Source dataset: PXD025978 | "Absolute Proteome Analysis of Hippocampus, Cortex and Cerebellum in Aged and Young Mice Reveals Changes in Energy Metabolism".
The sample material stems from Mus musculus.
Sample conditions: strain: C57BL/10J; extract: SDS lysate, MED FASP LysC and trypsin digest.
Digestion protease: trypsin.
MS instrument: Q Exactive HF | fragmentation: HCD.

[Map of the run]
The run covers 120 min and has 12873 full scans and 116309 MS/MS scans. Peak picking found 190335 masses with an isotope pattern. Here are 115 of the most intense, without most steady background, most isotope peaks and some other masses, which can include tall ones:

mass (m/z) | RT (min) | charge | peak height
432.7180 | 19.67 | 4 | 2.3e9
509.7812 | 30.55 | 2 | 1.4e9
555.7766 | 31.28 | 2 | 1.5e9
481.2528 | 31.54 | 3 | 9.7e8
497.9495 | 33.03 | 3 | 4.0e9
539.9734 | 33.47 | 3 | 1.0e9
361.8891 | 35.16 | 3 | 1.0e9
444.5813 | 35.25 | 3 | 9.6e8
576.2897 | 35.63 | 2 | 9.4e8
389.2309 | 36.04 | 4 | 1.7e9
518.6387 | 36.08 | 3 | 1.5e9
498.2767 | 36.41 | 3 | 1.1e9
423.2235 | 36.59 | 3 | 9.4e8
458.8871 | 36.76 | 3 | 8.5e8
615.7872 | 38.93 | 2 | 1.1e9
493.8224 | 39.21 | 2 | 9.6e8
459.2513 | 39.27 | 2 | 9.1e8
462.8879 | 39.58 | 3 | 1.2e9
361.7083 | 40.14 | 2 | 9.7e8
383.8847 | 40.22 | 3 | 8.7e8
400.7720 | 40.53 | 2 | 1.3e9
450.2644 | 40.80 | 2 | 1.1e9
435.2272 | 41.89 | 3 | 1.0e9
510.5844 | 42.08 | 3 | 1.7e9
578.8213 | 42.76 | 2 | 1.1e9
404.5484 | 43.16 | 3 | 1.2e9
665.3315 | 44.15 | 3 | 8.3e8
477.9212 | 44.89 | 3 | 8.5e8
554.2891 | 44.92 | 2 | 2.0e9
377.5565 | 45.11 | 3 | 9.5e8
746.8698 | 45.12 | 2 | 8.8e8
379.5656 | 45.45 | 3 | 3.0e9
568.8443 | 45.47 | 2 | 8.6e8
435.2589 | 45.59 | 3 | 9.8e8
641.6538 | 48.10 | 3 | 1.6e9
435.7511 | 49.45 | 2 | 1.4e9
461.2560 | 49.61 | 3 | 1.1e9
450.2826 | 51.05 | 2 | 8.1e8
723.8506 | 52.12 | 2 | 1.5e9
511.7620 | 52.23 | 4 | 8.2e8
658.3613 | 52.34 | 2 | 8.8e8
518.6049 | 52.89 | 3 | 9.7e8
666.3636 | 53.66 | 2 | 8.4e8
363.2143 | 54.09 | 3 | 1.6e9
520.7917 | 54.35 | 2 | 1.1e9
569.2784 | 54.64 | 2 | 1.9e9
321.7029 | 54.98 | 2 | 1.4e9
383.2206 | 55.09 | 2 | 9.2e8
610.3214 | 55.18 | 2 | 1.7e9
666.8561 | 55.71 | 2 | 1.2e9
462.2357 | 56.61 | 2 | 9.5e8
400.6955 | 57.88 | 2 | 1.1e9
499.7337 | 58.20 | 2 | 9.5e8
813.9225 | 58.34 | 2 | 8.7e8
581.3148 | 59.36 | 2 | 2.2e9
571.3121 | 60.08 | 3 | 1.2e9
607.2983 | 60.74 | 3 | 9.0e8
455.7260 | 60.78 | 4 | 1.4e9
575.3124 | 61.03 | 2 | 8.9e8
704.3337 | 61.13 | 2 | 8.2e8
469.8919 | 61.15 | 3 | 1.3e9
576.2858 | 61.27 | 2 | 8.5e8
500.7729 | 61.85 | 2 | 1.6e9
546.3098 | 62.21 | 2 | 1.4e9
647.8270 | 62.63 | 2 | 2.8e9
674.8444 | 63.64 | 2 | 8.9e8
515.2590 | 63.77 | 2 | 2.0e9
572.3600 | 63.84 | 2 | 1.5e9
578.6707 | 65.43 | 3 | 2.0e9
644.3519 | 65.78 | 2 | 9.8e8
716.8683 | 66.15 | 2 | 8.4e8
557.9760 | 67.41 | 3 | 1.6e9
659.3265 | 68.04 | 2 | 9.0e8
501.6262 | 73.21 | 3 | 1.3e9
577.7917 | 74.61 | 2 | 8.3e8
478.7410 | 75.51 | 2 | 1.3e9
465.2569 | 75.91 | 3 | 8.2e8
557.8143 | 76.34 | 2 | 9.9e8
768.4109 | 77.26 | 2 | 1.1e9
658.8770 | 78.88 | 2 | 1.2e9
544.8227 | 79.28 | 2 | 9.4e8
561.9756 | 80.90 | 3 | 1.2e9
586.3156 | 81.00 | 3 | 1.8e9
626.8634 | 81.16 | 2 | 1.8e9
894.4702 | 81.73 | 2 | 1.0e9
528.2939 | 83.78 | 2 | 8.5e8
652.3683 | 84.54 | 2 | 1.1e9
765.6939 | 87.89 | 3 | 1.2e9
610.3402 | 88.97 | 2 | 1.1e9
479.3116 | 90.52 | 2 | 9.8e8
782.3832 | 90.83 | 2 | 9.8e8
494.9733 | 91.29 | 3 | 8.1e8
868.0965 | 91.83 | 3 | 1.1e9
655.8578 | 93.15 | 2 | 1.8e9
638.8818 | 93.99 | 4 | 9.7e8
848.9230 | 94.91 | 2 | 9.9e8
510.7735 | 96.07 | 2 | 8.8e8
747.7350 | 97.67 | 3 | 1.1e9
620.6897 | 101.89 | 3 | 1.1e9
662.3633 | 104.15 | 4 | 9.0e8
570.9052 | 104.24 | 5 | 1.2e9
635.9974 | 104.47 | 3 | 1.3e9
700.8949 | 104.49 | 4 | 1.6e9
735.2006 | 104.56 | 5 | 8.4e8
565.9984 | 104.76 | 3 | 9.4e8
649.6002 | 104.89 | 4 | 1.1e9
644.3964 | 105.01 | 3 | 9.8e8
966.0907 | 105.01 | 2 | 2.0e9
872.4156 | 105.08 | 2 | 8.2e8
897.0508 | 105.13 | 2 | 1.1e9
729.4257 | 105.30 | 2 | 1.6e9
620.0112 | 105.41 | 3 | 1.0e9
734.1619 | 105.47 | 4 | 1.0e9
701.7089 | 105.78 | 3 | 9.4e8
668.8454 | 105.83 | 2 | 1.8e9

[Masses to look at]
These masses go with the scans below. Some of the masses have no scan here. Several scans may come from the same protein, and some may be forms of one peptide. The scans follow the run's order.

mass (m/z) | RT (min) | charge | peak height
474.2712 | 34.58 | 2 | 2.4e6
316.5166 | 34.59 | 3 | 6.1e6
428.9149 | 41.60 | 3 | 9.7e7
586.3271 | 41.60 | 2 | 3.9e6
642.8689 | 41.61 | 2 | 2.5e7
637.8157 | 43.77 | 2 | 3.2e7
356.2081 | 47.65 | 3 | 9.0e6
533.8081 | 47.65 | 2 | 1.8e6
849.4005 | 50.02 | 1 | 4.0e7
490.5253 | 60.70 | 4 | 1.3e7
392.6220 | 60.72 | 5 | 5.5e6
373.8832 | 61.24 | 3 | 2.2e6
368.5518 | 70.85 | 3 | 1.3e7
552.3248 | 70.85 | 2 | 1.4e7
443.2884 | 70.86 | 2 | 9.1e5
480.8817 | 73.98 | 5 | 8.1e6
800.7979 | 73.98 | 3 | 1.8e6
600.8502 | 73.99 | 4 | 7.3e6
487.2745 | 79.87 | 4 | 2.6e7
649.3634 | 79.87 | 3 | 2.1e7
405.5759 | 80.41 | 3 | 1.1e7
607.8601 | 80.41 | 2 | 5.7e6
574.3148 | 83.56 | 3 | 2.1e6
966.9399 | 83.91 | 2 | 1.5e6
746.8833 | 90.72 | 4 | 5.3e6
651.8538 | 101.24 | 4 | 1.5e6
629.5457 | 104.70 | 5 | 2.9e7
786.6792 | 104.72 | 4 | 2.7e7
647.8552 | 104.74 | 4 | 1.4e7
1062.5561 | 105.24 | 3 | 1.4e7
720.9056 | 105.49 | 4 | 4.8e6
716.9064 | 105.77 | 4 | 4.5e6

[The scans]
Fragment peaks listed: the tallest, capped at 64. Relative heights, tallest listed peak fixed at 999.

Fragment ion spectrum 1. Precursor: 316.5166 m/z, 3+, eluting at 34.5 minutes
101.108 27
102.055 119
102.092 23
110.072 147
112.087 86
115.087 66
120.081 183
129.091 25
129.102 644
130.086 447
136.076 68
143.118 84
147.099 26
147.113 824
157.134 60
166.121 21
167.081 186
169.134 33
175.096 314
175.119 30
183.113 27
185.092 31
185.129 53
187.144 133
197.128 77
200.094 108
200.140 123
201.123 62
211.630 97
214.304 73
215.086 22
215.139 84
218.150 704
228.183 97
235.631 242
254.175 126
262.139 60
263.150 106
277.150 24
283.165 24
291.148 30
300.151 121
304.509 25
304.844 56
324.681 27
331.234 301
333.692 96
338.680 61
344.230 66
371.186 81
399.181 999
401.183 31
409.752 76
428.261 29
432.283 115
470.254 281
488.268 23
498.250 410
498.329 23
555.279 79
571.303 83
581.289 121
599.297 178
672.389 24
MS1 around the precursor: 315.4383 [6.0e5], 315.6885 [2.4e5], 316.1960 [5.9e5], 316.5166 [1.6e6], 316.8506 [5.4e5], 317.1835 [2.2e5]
Candidates: {"EMRVTLAK": "99%"}
Source protein: Cytoplasmic dynein 1 heavy chain 1 (Dync1h1, Q9JHU4)
Fragment ions:
399.181 → b3-H2O+
147.113 → y1+
218.150 → y2+
129.102 → y1-H2O+
130.086 → y1-NH3+
498.250 → b4-H2O+
331.234 → y3+
599.297 → b5-H2O+
187.144 → int. TL-CO
200.140 → y2-H2O+
300.151 → b5-H2O++
102.055 → a1+
432.283 → y4+
200.094 → b3-H2O++
112.087 → Imm-R-NH3
215.139 → int. TL
197.128 → int. TL-H2O
409.752 → y7++
344.230 → y6++
201.123 → y2-NH3+
157.134 → int. LA-CO
185.129 → int. LA
101.108 → Imm-K
488.268 → int. MRVT
166.121 → y3++

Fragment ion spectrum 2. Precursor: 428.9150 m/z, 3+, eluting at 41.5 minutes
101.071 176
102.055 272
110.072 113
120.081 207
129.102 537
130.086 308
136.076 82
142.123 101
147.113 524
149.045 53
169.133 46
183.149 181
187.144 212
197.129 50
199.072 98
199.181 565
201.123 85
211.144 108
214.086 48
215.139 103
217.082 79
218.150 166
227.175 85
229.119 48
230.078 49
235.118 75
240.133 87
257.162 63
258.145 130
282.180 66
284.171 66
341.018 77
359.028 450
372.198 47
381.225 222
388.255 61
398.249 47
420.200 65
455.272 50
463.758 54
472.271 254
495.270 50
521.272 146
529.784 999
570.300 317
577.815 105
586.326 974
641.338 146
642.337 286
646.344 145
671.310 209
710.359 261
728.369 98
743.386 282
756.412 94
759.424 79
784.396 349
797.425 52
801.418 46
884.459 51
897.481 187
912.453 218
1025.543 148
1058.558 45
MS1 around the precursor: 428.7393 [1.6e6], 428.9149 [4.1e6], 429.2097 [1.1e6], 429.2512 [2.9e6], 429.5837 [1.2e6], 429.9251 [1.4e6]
Candidates: {"IIDNVRGELQK": "99%"}
Source protein: Cytoplasmic dynein 1 heavy chain 1 (Dync1h1, Q9JHU4)
Fragment ions:
529.784 → y9++
586.326 → y10++
199.181 → a2+
129.102 → y1-H2O+
147.113 → y1+
130.086 → y1-NH3+
102.055 → Imm-E
472.271 → y8++
897.481 → b8+
101.071 → Imm-Q
521.272 → y9-NH3++
258.145 → y2-NH3+
577.815 → y10-NH3++
227.175 → b2+
257.162 → y2-H2O+
388.255 → y3+
463.758 → y8-NH3++
1058.558 → y9+

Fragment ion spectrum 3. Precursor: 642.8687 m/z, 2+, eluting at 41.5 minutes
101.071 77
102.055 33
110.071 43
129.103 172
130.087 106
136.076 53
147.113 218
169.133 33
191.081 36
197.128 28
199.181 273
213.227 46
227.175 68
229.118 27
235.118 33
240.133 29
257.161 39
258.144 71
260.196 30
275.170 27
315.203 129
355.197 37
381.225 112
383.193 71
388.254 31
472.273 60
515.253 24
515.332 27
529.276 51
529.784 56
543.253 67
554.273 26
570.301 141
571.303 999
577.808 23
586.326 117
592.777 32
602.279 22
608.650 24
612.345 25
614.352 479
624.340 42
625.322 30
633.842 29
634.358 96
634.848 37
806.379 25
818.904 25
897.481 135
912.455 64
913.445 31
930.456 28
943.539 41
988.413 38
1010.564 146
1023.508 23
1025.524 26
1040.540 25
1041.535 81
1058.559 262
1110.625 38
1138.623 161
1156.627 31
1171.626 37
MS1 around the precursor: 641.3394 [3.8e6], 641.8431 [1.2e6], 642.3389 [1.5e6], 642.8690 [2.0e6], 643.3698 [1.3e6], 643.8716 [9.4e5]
Same neutral mass as scan 2, in a different charge state and at about the same time. Shared peaks include that scan's b2+, b8+, y1+, y3+, y8++, y9+, y9++ and y10++.
Candidates: {"IIDNVRGELQK": "98%"}
Source protein: Cytoplasmic dynein 1 heavy chain 1 (Dync1h1, Q9JHU4)
Fragment ions:
199.181 → a2+
1058.559 → y9+
147.113 → y1+
129.103 → y1-H2O+
1138.623 → b10+
1010.564 → b9+
897.481 → b8+
586.326 → y10++
130.087 → y1-NH3+
634.358 → precursor-NH3++
1041.535 → y9-NH3+
101.071 → Imm-Q
258.144 → y2-NH3+
227.175 → b2+
472.273 → y8++
529.784 → y9++
943.539 → y8+
257.161 → y2-H2O+
1110.625 → a10+
102.055 → Imm-E
388.254 → y3+
275.170 → y2+
1040.540 → y9-H2O+
577.808 → y10-NH3++

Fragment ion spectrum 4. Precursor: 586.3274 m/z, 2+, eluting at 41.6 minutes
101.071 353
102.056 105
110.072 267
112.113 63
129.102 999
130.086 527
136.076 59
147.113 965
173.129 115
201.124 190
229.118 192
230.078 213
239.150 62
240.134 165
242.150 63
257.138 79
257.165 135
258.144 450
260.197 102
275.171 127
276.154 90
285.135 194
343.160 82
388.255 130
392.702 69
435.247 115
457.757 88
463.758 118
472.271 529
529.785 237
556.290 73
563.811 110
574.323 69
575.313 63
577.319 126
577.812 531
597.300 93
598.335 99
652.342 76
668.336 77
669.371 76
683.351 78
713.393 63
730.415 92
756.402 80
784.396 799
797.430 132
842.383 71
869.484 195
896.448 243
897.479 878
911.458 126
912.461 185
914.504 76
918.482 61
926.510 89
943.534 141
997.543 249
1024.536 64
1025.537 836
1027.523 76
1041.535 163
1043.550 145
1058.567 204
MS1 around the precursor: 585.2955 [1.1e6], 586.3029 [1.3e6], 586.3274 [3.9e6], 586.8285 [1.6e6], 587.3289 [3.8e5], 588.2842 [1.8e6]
Relative to scan 3, the neutral mass is about 113.08 Da lighter. The two peak together, so the shorter may have broken off the longer in the ion source. The peaks in common include that scan's y1+, y2+, y3+, y8+, y8++, y9+ and y9++. Moved by the same mass: scan 3's b8+ to 784.396 (b7+ here), b9+ to 897.479 (b8+ here), b10+ to 1025.537 (b9+ here).
Candidates: {"IDNVRGELQK": "99%"}
Source protein: Cytoplasmic dynein 1 heavy chain 1 (Dync1h1, Q9JHU4)
Fragment ions:
129.102 → y1-H2O+
147.113 → y1+
897.479 → b8+
1025.537 → b9+
784.396 → b7+
577.812 → precursor-NH3++
472.271 → y8++
130.086 → y1-NH3+
258.144 → y2-NH3+
101.071 → Imm-Q
997.543 → a9+
529.785 → y9++
230.078 → int. DN
1058.567 → y9+
869.484 → a8+
229.118 → b2+
201.124 → a2+
1041.535 → y9-NH3+
943.534 → y8+
388.255 → y3+
275.171 → y2+
577.319 → precursor-H2O++
463.758 → y8-NH3++
102.056 → Imm-E
598.335 → b5+
730.415 → y6+
926.510 → y8-NH3+
343.160 → b3+
756.402 → a7+
392.702 → b7++
574.323 → y5+
242.150 → int. LQ
713.393 → y6-NH3+

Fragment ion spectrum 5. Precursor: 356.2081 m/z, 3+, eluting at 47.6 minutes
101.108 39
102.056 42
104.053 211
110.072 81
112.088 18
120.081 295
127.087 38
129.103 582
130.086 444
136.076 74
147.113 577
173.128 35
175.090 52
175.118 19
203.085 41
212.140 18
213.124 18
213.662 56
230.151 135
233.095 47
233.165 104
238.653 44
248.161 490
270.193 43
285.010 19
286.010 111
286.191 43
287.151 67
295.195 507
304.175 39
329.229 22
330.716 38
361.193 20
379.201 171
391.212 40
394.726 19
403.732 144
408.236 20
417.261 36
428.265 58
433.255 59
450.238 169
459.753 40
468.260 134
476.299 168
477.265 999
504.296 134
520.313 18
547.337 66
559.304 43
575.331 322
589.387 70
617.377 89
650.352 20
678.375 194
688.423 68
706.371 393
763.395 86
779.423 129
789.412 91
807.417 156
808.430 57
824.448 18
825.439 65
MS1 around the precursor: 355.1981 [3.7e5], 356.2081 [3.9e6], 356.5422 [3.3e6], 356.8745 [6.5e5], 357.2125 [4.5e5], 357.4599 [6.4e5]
Candidates: {"LFRSLAMTK": "99%"}
Source protein: Cytoplasmic dynein 1 heavy chain 1 (Dync1h1, Q9JHU4)
Fragment ions:
477.265 → y8++
129.103 → y1-H2O+
147.113 → y1+
248.161 → y2+
130.086 → y1-NH3+
120.081 → Imm-F
104.053 → Imm-M
379.201 → y3+
450.238 → y4+
476.299 → a4+
403.732 → y7++
230.151 → y2-H2O+
504.296 → b4+
468.260 → y8-H2O++
233.165 → a2+
617.377 → b5+
428.265 → int. RSLA
175.090 → int. AM-CO
233.095 → int. MT
203.085 → int. AM
391.212 → int. FRS
101.108 → Imm-K
304.175 → int. FR
417.261 → b3+
361.193 → y3-H2O+
650.352 → y6+
394.726 → y7-H2O++
112.088 → Imm-R-NH3

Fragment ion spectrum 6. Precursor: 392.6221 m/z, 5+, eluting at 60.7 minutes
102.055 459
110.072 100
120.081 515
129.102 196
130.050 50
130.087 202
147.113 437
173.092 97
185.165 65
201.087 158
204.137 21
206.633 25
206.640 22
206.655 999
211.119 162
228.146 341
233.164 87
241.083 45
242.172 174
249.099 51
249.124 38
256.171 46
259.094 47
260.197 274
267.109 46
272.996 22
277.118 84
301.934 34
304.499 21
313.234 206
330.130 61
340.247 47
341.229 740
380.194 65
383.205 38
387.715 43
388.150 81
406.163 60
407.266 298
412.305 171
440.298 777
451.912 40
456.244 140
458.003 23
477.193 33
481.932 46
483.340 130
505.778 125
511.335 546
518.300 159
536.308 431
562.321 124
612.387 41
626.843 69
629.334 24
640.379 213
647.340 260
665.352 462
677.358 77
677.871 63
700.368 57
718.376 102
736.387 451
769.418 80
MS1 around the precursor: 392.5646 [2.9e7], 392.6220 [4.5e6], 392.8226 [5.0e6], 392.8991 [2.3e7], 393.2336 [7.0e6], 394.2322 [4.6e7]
Candidates: {"LEHLITELVHQRDVTR": "90%"}
Source protein: Cytoplasmic dynein 1 heavy chain 1 (Dync1h1, Q9JHU4)
Fragment ions:
102.055 → Imm-E
456.244 → y7++
505.778 → y8++
562.321 → y9++
110.072 → Imm-H
626.843 → y10++
380.194 → b3+
387.715 → y6++
451.912 → y11+++
629.334 → y5-NH3+
304.499 → y7+++
Looks chimeric with: ARIVAEEFLK/3 at m/z 392.57, with y1+ 147.113, b2+ 228.146, y2+ 260.197, b3+ 341.229, y3+ 407.266, b4+ 440.298, b5+ 511.335, y4+ 536.308, b6+ 640.379, y5+ 665.352, y6+ 736.387, b7+ 769.418

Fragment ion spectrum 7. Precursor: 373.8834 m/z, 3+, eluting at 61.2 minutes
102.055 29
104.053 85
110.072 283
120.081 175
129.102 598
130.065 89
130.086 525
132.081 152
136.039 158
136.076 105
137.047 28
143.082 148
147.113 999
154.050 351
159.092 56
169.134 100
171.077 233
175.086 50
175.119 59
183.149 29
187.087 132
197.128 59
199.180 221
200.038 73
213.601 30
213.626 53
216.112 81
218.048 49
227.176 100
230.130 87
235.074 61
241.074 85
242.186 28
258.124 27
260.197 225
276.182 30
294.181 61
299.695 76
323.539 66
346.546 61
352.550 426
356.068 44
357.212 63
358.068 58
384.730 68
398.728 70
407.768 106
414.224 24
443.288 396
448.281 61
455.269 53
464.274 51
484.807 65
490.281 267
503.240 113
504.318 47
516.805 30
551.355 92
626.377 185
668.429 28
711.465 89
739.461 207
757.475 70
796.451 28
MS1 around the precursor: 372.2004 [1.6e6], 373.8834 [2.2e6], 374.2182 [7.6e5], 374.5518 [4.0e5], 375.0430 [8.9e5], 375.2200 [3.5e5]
Candidates: {"SM(+15.99)AWRVLLK": "99%"}
Source protein: Cytoplasmic dynein 1 heavy chain 1 (Dync1h1, Q9JHU4)
Fragment ions:
147.113 → y1+
129.102 → y1-H2O+
130.086 → y1-NH3+
352.550 → precursor-CH4SO+++
443.288 → y7++
171.077 → b2-CH4SO+
260.197 → y2+
407.768 → y6++
104.053 → Imm-M
484.807 → y8-CH4SO++
235.074 → b2+
159.092 → Imm-W
516.805 → y8++
796.451 → b7-CH4SO+
242.186 → y2-H2O+
414.224 → int. AWR

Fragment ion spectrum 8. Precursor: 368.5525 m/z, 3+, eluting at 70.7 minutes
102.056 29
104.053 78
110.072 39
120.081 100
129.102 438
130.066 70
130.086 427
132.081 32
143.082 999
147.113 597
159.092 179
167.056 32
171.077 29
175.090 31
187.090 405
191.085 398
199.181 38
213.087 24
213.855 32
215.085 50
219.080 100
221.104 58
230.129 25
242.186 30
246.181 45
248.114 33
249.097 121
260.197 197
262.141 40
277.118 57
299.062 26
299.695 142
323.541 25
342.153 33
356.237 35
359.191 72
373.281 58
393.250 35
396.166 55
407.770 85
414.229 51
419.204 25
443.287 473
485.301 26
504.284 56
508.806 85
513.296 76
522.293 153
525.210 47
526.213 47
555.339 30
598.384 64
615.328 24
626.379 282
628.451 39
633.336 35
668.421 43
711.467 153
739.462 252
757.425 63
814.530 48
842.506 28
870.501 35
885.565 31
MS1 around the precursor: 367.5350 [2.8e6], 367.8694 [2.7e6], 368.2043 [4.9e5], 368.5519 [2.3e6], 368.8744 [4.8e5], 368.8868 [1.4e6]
Relative to scan 7, the neutral mass is about 15.99 Da lighter. The peaks in common include that scan's y1+, y2+, y6++ and y7++. Moved by the same mass, divided by the ion's charge: that scan's b2+ to 219.080, y8++ to 508.806.
Candidates: {"SMAWRVLLK": "99%"}
Source protein: Cytoplasmic dynein 1 heavy chain 1 (Dync1h1, Q9JHU4)
Fragment ions:
147.113 → y1+
443.287 → y7++
129.102 → y1-H2O+
130.086 → y1-NH3+
191.085 → a2+
260.197 → y2+
159.092 → Imm-W
219.080 → b2+
407.770 → y6++
508.806 → y8++
104.053 → Imm-M
513.296 → int. AWRV
373.281 → y3+
814.530 → y6+
628.451 → y5+
885.565 → y7+
555.339 → int. WRVL
242.186 → y2-H2O+
Looks chimeric with: DFRITLPDK/3 at m/z 368.87, with y2+ 262.141, y3+ 359.191, b3+ 419.204, b5+ 633.336, y7+ 842.506

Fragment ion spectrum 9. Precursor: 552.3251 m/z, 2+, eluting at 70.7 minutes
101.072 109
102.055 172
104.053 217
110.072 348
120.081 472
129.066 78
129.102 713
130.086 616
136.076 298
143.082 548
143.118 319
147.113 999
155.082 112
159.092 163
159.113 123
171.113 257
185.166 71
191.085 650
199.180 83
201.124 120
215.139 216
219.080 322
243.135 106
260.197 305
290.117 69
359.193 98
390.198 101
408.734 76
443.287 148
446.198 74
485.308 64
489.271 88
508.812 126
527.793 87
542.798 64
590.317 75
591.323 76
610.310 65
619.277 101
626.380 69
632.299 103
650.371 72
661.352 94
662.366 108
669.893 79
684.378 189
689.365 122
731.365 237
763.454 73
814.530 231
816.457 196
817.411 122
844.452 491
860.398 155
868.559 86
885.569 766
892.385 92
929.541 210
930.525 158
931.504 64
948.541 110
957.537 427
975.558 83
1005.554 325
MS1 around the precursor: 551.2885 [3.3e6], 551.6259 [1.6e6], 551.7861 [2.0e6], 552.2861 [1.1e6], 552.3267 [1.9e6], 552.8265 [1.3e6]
The same neutral mass as scan 8, in a different charge state and at about the same time. The peaks in common include that scan's b2+, y1+, y2+, y6+, y7+, y7++ and y8++.
Candidates: {"SMAWRVLLK": "99%"}
Source protein: Cytoplasmic dynein 1 heavy chain 1 (Dync1h1, Q9JHU4)
Fragment ions:
147.113 → y1+
885.569 → y7+
129.102 → y1-H2O+
191.085 → a2+
130.086 → y1-NH3+
844.452 → b7+
957.537 → b8+
219.080 → b2+
260.197 → y2+
731.365 → b6+
814.530 → y6+
104.053 → Imm-M
929.541 → a8+
816.457 → a7+
159.092 → Imm-W
443.287 → y7++
508.812 → y8++
632.299 → b5+
290.117 → b3+

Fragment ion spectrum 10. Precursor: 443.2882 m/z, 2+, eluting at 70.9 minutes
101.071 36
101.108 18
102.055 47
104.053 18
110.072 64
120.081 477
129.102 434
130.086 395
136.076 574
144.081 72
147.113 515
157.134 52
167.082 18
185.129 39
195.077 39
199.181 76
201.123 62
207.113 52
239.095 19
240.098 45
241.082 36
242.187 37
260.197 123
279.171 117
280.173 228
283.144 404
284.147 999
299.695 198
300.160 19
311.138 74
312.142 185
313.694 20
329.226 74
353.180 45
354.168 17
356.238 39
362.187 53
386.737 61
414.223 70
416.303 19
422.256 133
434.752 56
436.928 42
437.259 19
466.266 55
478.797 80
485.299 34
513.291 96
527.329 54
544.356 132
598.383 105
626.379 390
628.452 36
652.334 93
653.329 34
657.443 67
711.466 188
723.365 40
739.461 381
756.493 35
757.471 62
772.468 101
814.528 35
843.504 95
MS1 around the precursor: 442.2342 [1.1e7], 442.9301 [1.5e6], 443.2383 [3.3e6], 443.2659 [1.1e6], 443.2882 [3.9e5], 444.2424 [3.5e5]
Compared with scan 9, this peptide measures about 218.07 Da lighter. The two peak together, so the shorter may have broken off the longer in the ion source. Recurring here: scan 9's y1+, y2+ and y6+. Moved by the same mass: that scan's b5+ to 414.223 (b3+ here), b6+ to 513.291 (b4+ here), b7+ to 626.379 (b5+ here), b8+ to 739.461 (b6+ here).
Candidates: {"AWRVLLK": "99%"}
Source protein: Cytoplasmic dynein 1 heavy chain 1 (Dync1h1, Q9JHU4)
Fragment ions:
147.113 → y1+
129.102 → y1-H2O+
130.086 → y1-NH3+
626.379 → b5+
739.461 → b6+
711.466 → a6+
260.197 → y2+
598.383 → a5+
513.291 → b4+
414.223 → b3+
242.187 → y2-H2O+
628.452 → y5+
814.528 → y6+
485.299 → a4+
313.694 → b5++
101.108 → Imm-K

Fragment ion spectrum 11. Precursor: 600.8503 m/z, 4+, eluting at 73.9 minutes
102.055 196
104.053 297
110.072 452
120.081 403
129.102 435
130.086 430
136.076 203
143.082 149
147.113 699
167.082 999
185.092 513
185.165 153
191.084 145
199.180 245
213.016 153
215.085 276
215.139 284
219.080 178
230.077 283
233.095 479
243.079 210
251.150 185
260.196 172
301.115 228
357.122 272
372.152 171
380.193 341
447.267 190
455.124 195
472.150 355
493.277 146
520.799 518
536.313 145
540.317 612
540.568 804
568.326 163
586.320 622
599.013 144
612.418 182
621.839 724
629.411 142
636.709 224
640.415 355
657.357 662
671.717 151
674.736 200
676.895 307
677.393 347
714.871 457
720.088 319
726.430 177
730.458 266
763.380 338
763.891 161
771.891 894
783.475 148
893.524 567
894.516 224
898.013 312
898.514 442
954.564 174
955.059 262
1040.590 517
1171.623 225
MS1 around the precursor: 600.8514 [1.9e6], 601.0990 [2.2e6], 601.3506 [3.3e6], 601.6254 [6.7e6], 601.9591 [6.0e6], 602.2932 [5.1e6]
Relative to scan 6, the neutral mass is about 441.30 Da heavier. Shared peaks include that scan's b3+. Shifted by that mass, divided by the ion's charge: that scan's y7++ to 676.895 (y11++ here), y8++ to 726.430 (y12++ here), y11+++ to 599.013 (y15+++ here).
Candidates: {"LEHLITELVHQRDVTRSLIK": "90%"}
Source protein: Cytoplasmic dynein 1 heavy chain 1 (Dync1h1, Q9JHU4)
Fragment ions:
540.568 → y18++++ isotope
147.113 → y1+
657.357 → b11++
540.317 → y18++++
110.072 → Imm-H
898.514 → y15++ isotope
129.102 → y1-H2O+
130.086 → y1-NH3+
677.393 → y11++ isotope
380.193 → b3+
720.088 → y18+++
898.013 → y15++
676.895 → y11++
215.139 → a2+
955.059 → y16++ isotope
636.709 → y16+++
102.055 → Imm-E
726.430 → y12++
954.564 → y16++
260.196 → y2+
493.277 → b4+
599.013 → y15+++
Looks chimeric with: EMNDAAMFYTNRVLK/3 at m/z 601.63, with y5+ 629.411, y6+ 730.458, y7+ 893.524, y8+ 1040.590, y9+ 1171.623

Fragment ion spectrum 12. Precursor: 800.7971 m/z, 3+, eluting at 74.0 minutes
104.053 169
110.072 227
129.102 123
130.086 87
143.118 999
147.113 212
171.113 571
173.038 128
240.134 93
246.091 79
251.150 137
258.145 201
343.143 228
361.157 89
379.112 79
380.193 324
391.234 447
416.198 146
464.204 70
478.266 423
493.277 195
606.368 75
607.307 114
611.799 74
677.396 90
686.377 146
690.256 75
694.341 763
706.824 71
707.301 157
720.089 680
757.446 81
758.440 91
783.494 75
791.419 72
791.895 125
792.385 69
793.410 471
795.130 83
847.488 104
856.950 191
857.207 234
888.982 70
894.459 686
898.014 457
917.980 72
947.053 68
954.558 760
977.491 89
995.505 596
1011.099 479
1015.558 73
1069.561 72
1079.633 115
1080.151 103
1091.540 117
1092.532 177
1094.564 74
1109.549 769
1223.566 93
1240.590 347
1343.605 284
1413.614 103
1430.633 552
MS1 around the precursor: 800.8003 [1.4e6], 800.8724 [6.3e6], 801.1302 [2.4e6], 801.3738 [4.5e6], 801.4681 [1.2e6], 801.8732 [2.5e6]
The same neutral mass as scan 11, in a different charge state and at about the same time. The peaks in common include scan 11's b3+, b4+, y1+, y15++, y16++ and y18+++.
Candidates: {"LEHLITELVHQRDVTRSLIK": "90%"}
Source protein: Cytoplasmic dynein 1 heavy chain 1 (Dync1h1, Q9JHU4)
Fragment ions:
954.558 → y16++
720.089 → y18+++
1011.099 → y17++
898.014 → y15++
380.193 → b3+
110.072 → Imm-H
147.113 → y1+
493.277 → b4+
129.102 → y1-H2O+
1079.633 → y18++
847.488 → y14++
130.086 → y1-NH3+
606.368 → b5+
Looks chimeric with: GISCMNTTVSESPFK/2 at m/z 800.87, with b2+ 171.113, b3+ 258.145, b4+ 361.157, y3+ 391.234, y4+ 478.266, y5+ 607.307, y6+ 694.341, y7+ 793.410, y8+ 894.459, y9+ 995.505, y10+ 1109.549, y11+ 1240.590, y12+ 1343.605, y13+ 1430.633

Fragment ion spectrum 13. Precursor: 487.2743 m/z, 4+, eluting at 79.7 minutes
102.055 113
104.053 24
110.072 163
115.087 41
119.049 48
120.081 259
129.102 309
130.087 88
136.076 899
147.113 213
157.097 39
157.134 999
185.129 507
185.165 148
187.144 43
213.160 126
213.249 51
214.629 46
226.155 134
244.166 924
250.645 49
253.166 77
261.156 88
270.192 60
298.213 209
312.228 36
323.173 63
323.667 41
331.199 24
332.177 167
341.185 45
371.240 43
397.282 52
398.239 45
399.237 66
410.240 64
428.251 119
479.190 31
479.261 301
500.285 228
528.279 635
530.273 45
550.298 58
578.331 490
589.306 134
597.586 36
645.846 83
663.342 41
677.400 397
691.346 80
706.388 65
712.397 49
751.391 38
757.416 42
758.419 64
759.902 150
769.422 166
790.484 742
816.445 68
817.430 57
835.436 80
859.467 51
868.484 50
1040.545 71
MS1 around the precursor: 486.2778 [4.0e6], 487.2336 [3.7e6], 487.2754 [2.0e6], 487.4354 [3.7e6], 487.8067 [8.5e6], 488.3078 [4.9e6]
Candidates: {"ALERLEGVEGVAHIIDPK": "90%"}
Source protein: Cytoplasmic dynein 1 heavy chain 1 (Dync1h1, Q9JHU4)
Fragment ions:
157.134 → a2+
244.166 → y2+
528.279 → int. ERLE
185.129 → b2+
129.102 → y1-H2O+
147.113 → y1+
769.422 → b7+
110.072 → Imm-H
226.155 → y2-H2O+
102.055 → Imm-E
130.087 → y1-NH3+
399.237 → int. LER
868.484 → b8+
712.397 → b6+
341.185 → y3-H2O+
Looks chimeric with: AILVVFANK/2 at m/z 487.81, with y2+ 261.156, b3+ 298.213, b4+ 397.282, y4+ 479.261, y5+ 578.331, y6+ 677.400, y7+ 790.484

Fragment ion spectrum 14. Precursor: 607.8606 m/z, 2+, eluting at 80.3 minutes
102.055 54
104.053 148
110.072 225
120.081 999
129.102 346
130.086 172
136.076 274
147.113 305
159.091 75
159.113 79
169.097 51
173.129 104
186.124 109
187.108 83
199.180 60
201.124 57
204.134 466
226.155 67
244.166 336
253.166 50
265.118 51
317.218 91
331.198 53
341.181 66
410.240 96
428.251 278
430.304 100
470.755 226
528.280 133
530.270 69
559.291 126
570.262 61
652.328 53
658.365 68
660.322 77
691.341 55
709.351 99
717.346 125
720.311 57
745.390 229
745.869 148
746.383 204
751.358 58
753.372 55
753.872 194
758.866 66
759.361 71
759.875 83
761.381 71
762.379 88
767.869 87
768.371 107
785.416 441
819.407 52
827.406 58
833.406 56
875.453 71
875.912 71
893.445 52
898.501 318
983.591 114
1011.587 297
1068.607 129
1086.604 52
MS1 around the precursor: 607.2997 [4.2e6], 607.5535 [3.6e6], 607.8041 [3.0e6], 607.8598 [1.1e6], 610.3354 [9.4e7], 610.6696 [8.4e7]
Candidates: {"SLERLADLLGK": "99%"}
Source protein: Cytoplasmic dynein 1 heavy chain 1 (Dync1h1, Q9JHU4)
Fragment ions:
204.134 → y2+
785.416 → b7+
129.102 → y1-H2O+
898.501 → b8+
147.113 → y1+
1011.587 → b9+
130.086 → y1-NH3+
1068.607 → b10+
983.591 → a9+
186.124 → y2-H2O+
173.129 → a2+
430.304 → y4+
317.218 → y3+
187.108 → y2-NH3+
201.124 → b2+
102.055 → Imm-E

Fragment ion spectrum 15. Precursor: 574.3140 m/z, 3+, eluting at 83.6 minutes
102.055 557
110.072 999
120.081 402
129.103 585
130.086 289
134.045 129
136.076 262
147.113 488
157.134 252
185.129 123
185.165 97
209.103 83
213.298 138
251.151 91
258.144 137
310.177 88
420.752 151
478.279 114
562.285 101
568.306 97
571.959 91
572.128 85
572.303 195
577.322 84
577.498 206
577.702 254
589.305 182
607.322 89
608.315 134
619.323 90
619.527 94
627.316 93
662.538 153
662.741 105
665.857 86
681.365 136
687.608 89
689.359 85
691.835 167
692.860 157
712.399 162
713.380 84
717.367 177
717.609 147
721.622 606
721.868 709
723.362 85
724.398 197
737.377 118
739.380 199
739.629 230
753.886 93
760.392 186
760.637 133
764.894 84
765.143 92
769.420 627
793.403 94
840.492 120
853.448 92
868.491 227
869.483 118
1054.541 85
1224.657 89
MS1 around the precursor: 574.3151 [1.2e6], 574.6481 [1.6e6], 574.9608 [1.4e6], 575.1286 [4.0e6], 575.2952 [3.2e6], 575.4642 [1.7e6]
Compared with scan 13, the neutral mass is about 225.15 Da lighter. The peaks in common include that scan's b2+, b6+, b7+ and b8+.
Candidates: {"ALERLEGVEGVAHIID": "99%"}
Source protein: Cytoplasmic dynein 1 heavy chain 1 (Dync1h1, Q9JHU4)
Fragment ions:
110.072 → Imm-H
769.420 → b7+
102.055 → Imm-E
157.134 → a2+
868.491 → b8+
724.398 → y7+
760.392 → y14-NH3++
712.399 → b6+
681.365 → b13++
134.045 → y1+
185.129 → b2+
840.492 → a8+
568.306 → y5+
853.448 → y8+
1224.657 → b12+
577.322 → b11++

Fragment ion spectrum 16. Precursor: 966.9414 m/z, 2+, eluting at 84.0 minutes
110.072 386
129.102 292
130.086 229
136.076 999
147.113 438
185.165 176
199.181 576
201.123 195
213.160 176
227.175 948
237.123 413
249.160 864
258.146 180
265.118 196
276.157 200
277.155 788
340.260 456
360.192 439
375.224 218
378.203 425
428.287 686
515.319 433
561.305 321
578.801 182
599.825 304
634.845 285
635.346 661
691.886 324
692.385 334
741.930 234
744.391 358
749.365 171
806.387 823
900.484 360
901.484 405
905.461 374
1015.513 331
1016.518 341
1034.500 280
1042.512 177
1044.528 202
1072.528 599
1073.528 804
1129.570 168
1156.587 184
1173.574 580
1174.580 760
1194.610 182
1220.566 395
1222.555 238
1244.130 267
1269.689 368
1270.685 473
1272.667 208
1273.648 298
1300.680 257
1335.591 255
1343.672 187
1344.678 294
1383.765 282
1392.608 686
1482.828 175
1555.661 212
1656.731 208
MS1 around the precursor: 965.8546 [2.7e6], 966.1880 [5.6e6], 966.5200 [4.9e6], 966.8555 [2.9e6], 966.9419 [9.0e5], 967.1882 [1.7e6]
Candidates: {"YLTYGDGEEVGGMWVEK": "99%"}
Source protein: Cytoplasmic dynein 1 heavy chain 1 (Dync1h1, Q9JHU4)
Fragment ions:
136.076 → Imm-Y
249.160 → a2+
806.387 → y7+
277.155 → b2+
1392.608 → y13+
360.192 → b3-H2O+
147.113 → y1+
378.203 → b3+
1220.566 → y11+
905.461 → y8+
561.305 → y4+
129.102 → y1-H2O+
1034.500 → y9+
1335.591 → y12+
130.086 → y1-NH3+
375.224 → y3+
1555.661 → y14+
1656.731 → y15+
276.157 → y2+
258.146 → y2-H2O+
749.365 → y6+

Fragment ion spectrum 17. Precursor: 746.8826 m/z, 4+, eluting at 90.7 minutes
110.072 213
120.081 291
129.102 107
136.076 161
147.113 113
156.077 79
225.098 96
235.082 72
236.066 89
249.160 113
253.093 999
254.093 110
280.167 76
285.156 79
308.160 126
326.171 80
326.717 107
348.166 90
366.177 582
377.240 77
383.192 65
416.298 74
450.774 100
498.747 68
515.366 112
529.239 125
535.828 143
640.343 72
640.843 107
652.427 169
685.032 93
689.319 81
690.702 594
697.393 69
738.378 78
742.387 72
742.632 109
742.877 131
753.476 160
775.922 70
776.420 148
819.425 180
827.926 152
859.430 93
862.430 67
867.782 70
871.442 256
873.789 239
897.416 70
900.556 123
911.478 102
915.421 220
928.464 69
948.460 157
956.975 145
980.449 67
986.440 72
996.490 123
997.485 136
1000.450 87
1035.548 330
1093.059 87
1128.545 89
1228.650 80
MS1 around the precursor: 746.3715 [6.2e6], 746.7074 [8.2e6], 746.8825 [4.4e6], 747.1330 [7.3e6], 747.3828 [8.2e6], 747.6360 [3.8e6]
Candidates: {"DHLYGTLDPNTREWTDGLFTHVLRK": "99%"}
Source protein: Cytoplasmic dynein 1 heavy chain 1 (Dync1h1, Q9JHU4)
Fragment ions:
253.093 → b2+
690.702 → y17+++
366.177 → b3+
1035.548 → y17++
120.081 → Imm-F
873.789 → y22+++
915.421 → b8+
110.072 → Imm-H
819.425 → y21+++
652.427 → y5+
136.076 → Imm-Y
753.476 → y6+
535.828 → y9++
742.877 → precursor-NH3++++ isotope
529.239 → b4+
147.113 → y1+
515.366 → y4+
742.632 → precursor-NH3++++
326.717 → y5++
129.102 → y1-H2O+
911.478 → y23+++
450.774 → y7++
225.098 → a2+
348.166 → b3-H2O+
1093.059 → y18++
1228.650 → y21++
326.171 → int. LDP
377.240 → y6++
416.298 → y3+
986.440 → b17++
235.082 → b2-H2O+
897.416 → b8-H2O+

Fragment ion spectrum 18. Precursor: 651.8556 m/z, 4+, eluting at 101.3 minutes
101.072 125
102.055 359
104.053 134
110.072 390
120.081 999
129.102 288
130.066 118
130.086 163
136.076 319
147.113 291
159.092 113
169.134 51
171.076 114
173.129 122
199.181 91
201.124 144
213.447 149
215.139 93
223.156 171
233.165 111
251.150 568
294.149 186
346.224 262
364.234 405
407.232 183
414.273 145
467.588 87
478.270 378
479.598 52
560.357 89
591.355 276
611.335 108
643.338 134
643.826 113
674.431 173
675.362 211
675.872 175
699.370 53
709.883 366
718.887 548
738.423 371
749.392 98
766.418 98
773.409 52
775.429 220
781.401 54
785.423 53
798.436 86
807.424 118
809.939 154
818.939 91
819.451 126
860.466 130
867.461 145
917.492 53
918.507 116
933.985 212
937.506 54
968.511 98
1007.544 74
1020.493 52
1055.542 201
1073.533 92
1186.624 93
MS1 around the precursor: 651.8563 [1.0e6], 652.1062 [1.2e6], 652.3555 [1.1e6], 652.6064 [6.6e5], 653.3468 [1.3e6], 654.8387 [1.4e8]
Candidates: {"HLLPVETQRFQSISTEFLALM(+15.99)K": "99%"}
Source protein: Cytoplasmic dynein 1 heavy chain 1 (Dync1h1, Q9JHU4)
Fragment ions:
120.081 → Imm-F
251.150 → b2+
718.887 → b12++
364.234 → b3+
110.072 → Imm-H
478.270 → y4+
738.423 → y6+
709.883 → b12-H2O++
102.055 → Imm-E
147.113 → y1+
129.102 → y1-H2O+
591.355 → y5+
346.224 → b3-H2O+
775.429 → b13++
933.985 → b16++
675.362 → b11++
1055.542 → y9+
294.149 → y2+
407.232 → y3+
223.156 → a2+
130.086 → y1-NH3+
809.939 → b14-H2O++
867.461 → y7+
414.273 → y4-CH4SO+
201.124 → int. SI
104.053 → Imm-M
860.466 → b15-H2O++
101.072 → Imm-Q
173.129 → int. SI-CO
918.507 → b8+
611.335 → b10++
766.418 → b13-H2O++
968.511 → y8+
818.939 → b14++
560.357 → b5+
785.423 → y20+++
479.598 → b12+++

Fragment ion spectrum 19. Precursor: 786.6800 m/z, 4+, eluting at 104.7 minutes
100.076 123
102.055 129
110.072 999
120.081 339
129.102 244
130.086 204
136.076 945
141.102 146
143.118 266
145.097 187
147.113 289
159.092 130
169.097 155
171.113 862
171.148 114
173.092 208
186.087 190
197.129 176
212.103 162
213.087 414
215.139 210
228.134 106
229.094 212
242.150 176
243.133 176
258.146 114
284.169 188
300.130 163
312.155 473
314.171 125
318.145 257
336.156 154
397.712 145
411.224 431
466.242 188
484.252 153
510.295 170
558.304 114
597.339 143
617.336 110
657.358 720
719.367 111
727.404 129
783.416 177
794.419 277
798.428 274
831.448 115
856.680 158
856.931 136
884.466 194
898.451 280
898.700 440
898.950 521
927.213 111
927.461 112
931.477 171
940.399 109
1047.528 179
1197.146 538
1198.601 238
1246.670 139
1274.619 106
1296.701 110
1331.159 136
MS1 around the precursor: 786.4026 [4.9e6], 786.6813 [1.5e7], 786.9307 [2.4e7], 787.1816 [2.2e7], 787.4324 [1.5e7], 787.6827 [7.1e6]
Candidates: {"VAAPDVVVPTLDTVRHEALLYTWLAEHK": "90%"}
Source protein: Cytoplasmic dynein 1 heavy chain 1 (Dync1h1, Q9JHU4)
Fragment ions:
110.072 → Imm-H
136.076 → Imm-Y
171.113 → b2+
1197.146 → y20++
312.155 → int. PDV
411.224 → int. PDVV
147.113 → y1+
798.428 → y20+++
143.118 → a2+
129.102 → y1-H2O+
130.086 → y1-NH3+
884.466 → y7+
284.169 → y2+
466.242 → y4-H2O+
1047.528 → y8+
783.416 → y6+
242.150 → b3+
510.295 → int. PDVVV
484.252 → y4+
597.339 → y5+
1246.670 → y21++
159.092 → Imm-W
102.055 → Imm-E
314.171 → int. DVV
831.448 → y21+++

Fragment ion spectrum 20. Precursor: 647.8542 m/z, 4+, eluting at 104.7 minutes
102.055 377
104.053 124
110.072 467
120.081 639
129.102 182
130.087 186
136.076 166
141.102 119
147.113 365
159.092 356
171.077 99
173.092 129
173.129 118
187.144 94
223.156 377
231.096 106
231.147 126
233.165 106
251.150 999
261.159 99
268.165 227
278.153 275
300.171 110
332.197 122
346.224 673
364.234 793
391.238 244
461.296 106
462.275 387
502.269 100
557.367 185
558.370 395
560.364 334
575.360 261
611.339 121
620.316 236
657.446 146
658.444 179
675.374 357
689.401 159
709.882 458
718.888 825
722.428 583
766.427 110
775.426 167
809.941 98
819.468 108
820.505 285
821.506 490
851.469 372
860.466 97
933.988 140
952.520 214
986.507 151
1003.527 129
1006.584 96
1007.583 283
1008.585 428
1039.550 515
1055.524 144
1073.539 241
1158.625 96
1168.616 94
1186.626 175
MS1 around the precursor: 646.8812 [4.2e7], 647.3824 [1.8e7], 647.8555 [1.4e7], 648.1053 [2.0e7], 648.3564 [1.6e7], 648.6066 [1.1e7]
Compared with scan 18, this peptide measures about 16.01 Da lighter. Recurring here: that scan's b2+, b3+, b10++, b11++, b12++, b13++, b16++ and y1+. Moved by the same mass: that scan's y4+ to 462.275, y5+ to 575.360, y6+ to 722.428, y7+ to 851.469, y8+ to 952.520.
Candidates: {"HLLPVETQRFQSISTEFLALMK": "99%"}
Source protein: Cytoplasmic dynein 1 heavy chain 1 (Dync1h1, Q9JHU4)
Fragment ions:
251.150 → b2+
718.888 → b12++
364.234 → b3+
346.224 → b3-H2O+
120.081 → Imm-F
722.428 → y6+
1039.550 → y9+
110.072 → Imm-H
709.882 → b12-H2O++
462.275 → y4+
102.055 → Imm-E
223.156 → a2+
851.469 → y7+
147.113 → y1+
675.374 → b11++
278.153 → y2+
575.360 → y5+
391.238 → y3+
952.520 → y8+
130.087 → y1-NH3+
129.102 → y1-H2O+
775.426 → b13++
689.401 → b6+
933.988 → b16++
231.147 → b4++
104.053 → Imm-M
332.197 → int. FLA
611.339 → b10++
766.427 → b13-H2O++
233.165 → int. FL-CO
231.096 → int. ET
261.159 → int. FL
809.941 → b14-H2O++
860.466 → b15-H2O++

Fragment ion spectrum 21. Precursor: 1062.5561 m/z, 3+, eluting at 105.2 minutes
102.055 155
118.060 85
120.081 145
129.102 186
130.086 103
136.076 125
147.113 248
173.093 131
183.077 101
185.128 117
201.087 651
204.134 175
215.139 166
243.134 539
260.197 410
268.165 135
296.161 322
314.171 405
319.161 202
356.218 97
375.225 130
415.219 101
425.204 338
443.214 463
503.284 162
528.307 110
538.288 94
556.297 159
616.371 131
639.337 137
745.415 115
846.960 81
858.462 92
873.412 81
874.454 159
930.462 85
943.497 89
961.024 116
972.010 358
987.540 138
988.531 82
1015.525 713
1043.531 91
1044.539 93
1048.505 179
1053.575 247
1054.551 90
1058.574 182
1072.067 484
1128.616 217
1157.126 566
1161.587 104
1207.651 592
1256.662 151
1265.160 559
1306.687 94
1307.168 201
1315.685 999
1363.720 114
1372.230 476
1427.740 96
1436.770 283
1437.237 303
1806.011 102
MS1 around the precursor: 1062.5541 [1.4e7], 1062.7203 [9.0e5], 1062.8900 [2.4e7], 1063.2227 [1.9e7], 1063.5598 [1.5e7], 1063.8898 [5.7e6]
Candidates: {"EALELTDTGLLSGSEERVQVALEELQDLK": "99%"}
Source protein: Cytoplasmic dynein 1 heavy chain 1 (Dync1h1, Q9JHU4)
Fragment ions:
1315.685 → y24++
1015.525 → y18++
201.087 → b2+
1207.651 → y22++
1157.126 → y21++
1265.160 → y23++
243.134 → int. LE
1072.067 → y19++
1372.230 → y25++
443.214 → b4+
260.197 → y2+
314.171 → b3+
972.010 → y17++
425.204 → b4-H2O+
296.161 → b3-H2O+
147.113 → y1+
1128.616 → y20++
1307.168 → y24-NH3++
129.102 → y1-H2O+
1058.574 → y9+
215.139 → int. LT
503.284 → y4+
874.454 → y7+
556.297 → b5+
102.055 → a1+
987.540 → y8+
639.337 → b6-H2O+
616.371 → y5+
173.093 → a2+
375.225 → y3+
185.128 → int. AL
745.415 → y6+
1363.720 → y25-NH3++
528.307 → a5+
130.086 → y1-NH3+
415.219 → a4+
183.077 → b2-H2O+
356.218 → int. LEL
1427.740 → y26-H2O++
538.288 → b5-H2O+
1306.687 → y24-H2O++
1044.539 → b10+ isotope
1043.531 → b10+
943.497 → y16++
873.412 → b8+

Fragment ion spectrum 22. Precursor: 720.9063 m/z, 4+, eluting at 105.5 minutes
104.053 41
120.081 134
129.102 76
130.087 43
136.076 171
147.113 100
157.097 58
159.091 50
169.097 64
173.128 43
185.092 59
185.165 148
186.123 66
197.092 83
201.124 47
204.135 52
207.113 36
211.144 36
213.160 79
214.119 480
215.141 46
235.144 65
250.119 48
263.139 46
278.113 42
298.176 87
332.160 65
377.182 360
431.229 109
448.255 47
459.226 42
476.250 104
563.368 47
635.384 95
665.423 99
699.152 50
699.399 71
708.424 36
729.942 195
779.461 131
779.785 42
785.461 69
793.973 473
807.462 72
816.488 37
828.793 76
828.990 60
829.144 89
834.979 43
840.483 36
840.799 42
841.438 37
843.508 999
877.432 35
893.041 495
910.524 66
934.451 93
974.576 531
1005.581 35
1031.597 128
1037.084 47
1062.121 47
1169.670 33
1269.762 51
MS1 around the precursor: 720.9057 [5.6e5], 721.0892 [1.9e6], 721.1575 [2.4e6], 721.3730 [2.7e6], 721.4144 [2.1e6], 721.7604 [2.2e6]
Candidates: {"SPLVM(+15.99)DVLNIQGVQRSLERLADLLGK": "90%"}
Source protein: Cytoplasmic dynein 1 heavy chain 1 (Dync1h1, Q9JHU4)
Fragment ions:
147.113 → y1+
298.176 → b3+
828.793 → y22+++
129.102 → y1-H2O+
807.462 → b8-CH4SO+
699.399 → y25++++ isotope
186.123 → y2-H2O+
185.092 → b2+
157.097 → a2+
204.135 → y2+
699.152 → y25++++
1062.121 → y19++
130.087 → y1-NH3+
779.785 → y21+++
104.053 → Imm-M
1005.581 → y18++

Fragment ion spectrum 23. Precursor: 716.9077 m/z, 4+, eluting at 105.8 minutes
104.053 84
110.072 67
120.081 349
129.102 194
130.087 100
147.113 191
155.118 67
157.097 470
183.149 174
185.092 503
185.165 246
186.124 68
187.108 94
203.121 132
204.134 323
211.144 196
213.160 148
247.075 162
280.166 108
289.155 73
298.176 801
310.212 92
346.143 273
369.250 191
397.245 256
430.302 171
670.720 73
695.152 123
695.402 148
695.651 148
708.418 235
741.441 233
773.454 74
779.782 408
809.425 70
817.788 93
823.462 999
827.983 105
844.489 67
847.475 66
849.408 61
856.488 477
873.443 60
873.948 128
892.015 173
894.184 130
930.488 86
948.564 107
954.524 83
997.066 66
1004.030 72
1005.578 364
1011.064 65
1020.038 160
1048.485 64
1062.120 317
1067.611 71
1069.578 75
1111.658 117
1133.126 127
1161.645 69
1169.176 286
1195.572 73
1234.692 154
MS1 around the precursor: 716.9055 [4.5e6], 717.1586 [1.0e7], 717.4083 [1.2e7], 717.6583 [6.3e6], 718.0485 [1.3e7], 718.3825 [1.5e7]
Against scan 22, the neutral mass is about 15.99 Da lighter. Shared peaks include that scan's b2+, b3+, y1+, y2+, y18++, y19++ and y21+++. Shifted by that mass, divided by the ion's charge: that scan's y22+++ to 823.462, y25++++ to 695.152.
Candidates: {"SPLVMDVLNIQGVQRSLERLADLLGK": "99%"}
Source protein: Cytoplasmic dynein 1 heavy chain 1 (Dync1h1, Q9JHU4)
Fragment ions:
823.462 → y22+++
298.176 → b3+
185.092 → b2+
856.488 → y23+++
157.097 → a2+
779.782 → y21+++
1005.578 → y18++
204.134 → y2+
1062.120 → y19++
1169.176 → y21++
346.143 → int. VMD
397.245 → b4+
185.165 → int. LV-CO
708.418 → y19+++
741.441 → y20+++
211.144 → int. PL
129.102 → y1-H2O+
147.113 → y1+
369.250 → a4+
183.149 → int. PL-CO
892.015 → y16++
430.302 → y4+
247.075 → int. MD
1234.692 → y22++
213.160 → int. LV
695.402 → y25++++ isotope
695.651 → y25++++ 2nd isotope
894.184 → y24+++
695.152 → y25++++
1111.658 → y20++
280.166 → b3-H2O+
948.564 → y17++
827.983 → y15++
130.087 → y1-NH3+
187.108 → y2-NH3+
310.212 → int. PLV
104.053 → Imm-M
670.720 → y18+++
186.124 → y2-H2O+
997.066 → y18-NH3++

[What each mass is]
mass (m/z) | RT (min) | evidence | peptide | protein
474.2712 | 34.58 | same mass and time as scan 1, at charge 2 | EMRVTLAK | Dync1h1
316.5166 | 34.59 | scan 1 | EMRVTLAK | Dync1h1
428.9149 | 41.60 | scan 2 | IIDNVRGELQK | Dync1h1
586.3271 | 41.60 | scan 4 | IDNVRGELQK | Dync1h1
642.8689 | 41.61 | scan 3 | IIDNVRGELQK | Dync1h1
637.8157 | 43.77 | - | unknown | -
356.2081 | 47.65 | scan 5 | LFRSLAMTK | Dync1h1
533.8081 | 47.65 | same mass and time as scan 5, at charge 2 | LFRSLAMTK | Dync1h1
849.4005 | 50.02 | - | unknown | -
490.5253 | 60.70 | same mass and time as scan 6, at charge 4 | LEHLITELVHQRDVTR | Dync1h1
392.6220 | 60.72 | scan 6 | LEHLITELVHQRDVTR | Dync1h1
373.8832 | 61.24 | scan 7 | SM(+15.99)AWRVLLK | Dync1h1
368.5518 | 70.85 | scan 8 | SMAWRVLLK | Dync1h1
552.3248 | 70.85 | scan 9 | SMAWRVLLK | Dync1h1
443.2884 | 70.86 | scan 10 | AWRVLLK | Dync1h1
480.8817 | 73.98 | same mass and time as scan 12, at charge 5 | LEHLITELVHQRDVTRSLIK | Dync1h1
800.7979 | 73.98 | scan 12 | LEHLITELVHQRDVTRSLIK | Dync1h1
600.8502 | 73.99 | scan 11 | LEHLITELVHQRDVTRSLIK | Dync1h1
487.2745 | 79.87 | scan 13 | ALERLEGVEGVAHIIDPK | Dync1h1
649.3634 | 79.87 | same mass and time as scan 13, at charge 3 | ALERLEGVEGVAHIIDPK | Dync1h1
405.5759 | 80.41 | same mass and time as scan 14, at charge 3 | SLERLADLLGK | Dync1h1
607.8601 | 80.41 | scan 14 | SLERLADLLGK | Dync1h1
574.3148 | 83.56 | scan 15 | ALERLEGVEGVAHIID | Dync1h1
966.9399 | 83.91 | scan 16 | YLTYGDGEEVGGMWVEK | Dync1h1
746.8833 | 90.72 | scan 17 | DHLYGTLDPNTREWTDGLFTHVLRK | Dync1h1
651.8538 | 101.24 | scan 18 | HLLPVETQRFQSISTEFLALM(+15.99)K | Dync1h1
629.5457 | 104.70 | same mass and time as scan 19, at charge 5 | VAAPDVVVPTLDTVRHEALLYTWLAEHK | Dync1h1
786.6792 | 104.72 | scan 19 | VAAPDVVVPTLDTVRHEALLYTWLAEHK | Dync1h1
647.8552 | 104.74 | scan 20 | HLLPVETQRFQSISTEFLALMK | Dync1h1
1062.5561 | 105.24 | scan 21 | EALELTDTGLLSGSEERVQVALEELQDLK | Dync1h1
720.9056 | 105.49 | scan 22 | SPLVM(+15.99)DVLNIQGVQRSLERLADLLGK | Dync1h1
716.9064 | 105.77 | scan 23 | SPLVMDVLNIQGVQRSLERLADLLGK | Dync1h1

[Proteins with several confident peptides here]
- Scans 1, 2, 3, 4, 5, 6, 7, 8, 9, 10, 11, 12, 13, 14, 15, 16, 17, 18, 19, 20, 21, 22 and 23: 17 peptides of Cytoplasmic dynein 1 heavy chain 1 (Dync1h1, Q9JHU4). These scans cover residues 1300-1328, 1557-1578, 1583-1608, 1706-1713, 1806-1825, 2033-2041, 2188-2204, 2229-2255, 2260-2295 and 2560-2587 of its 4644 residues.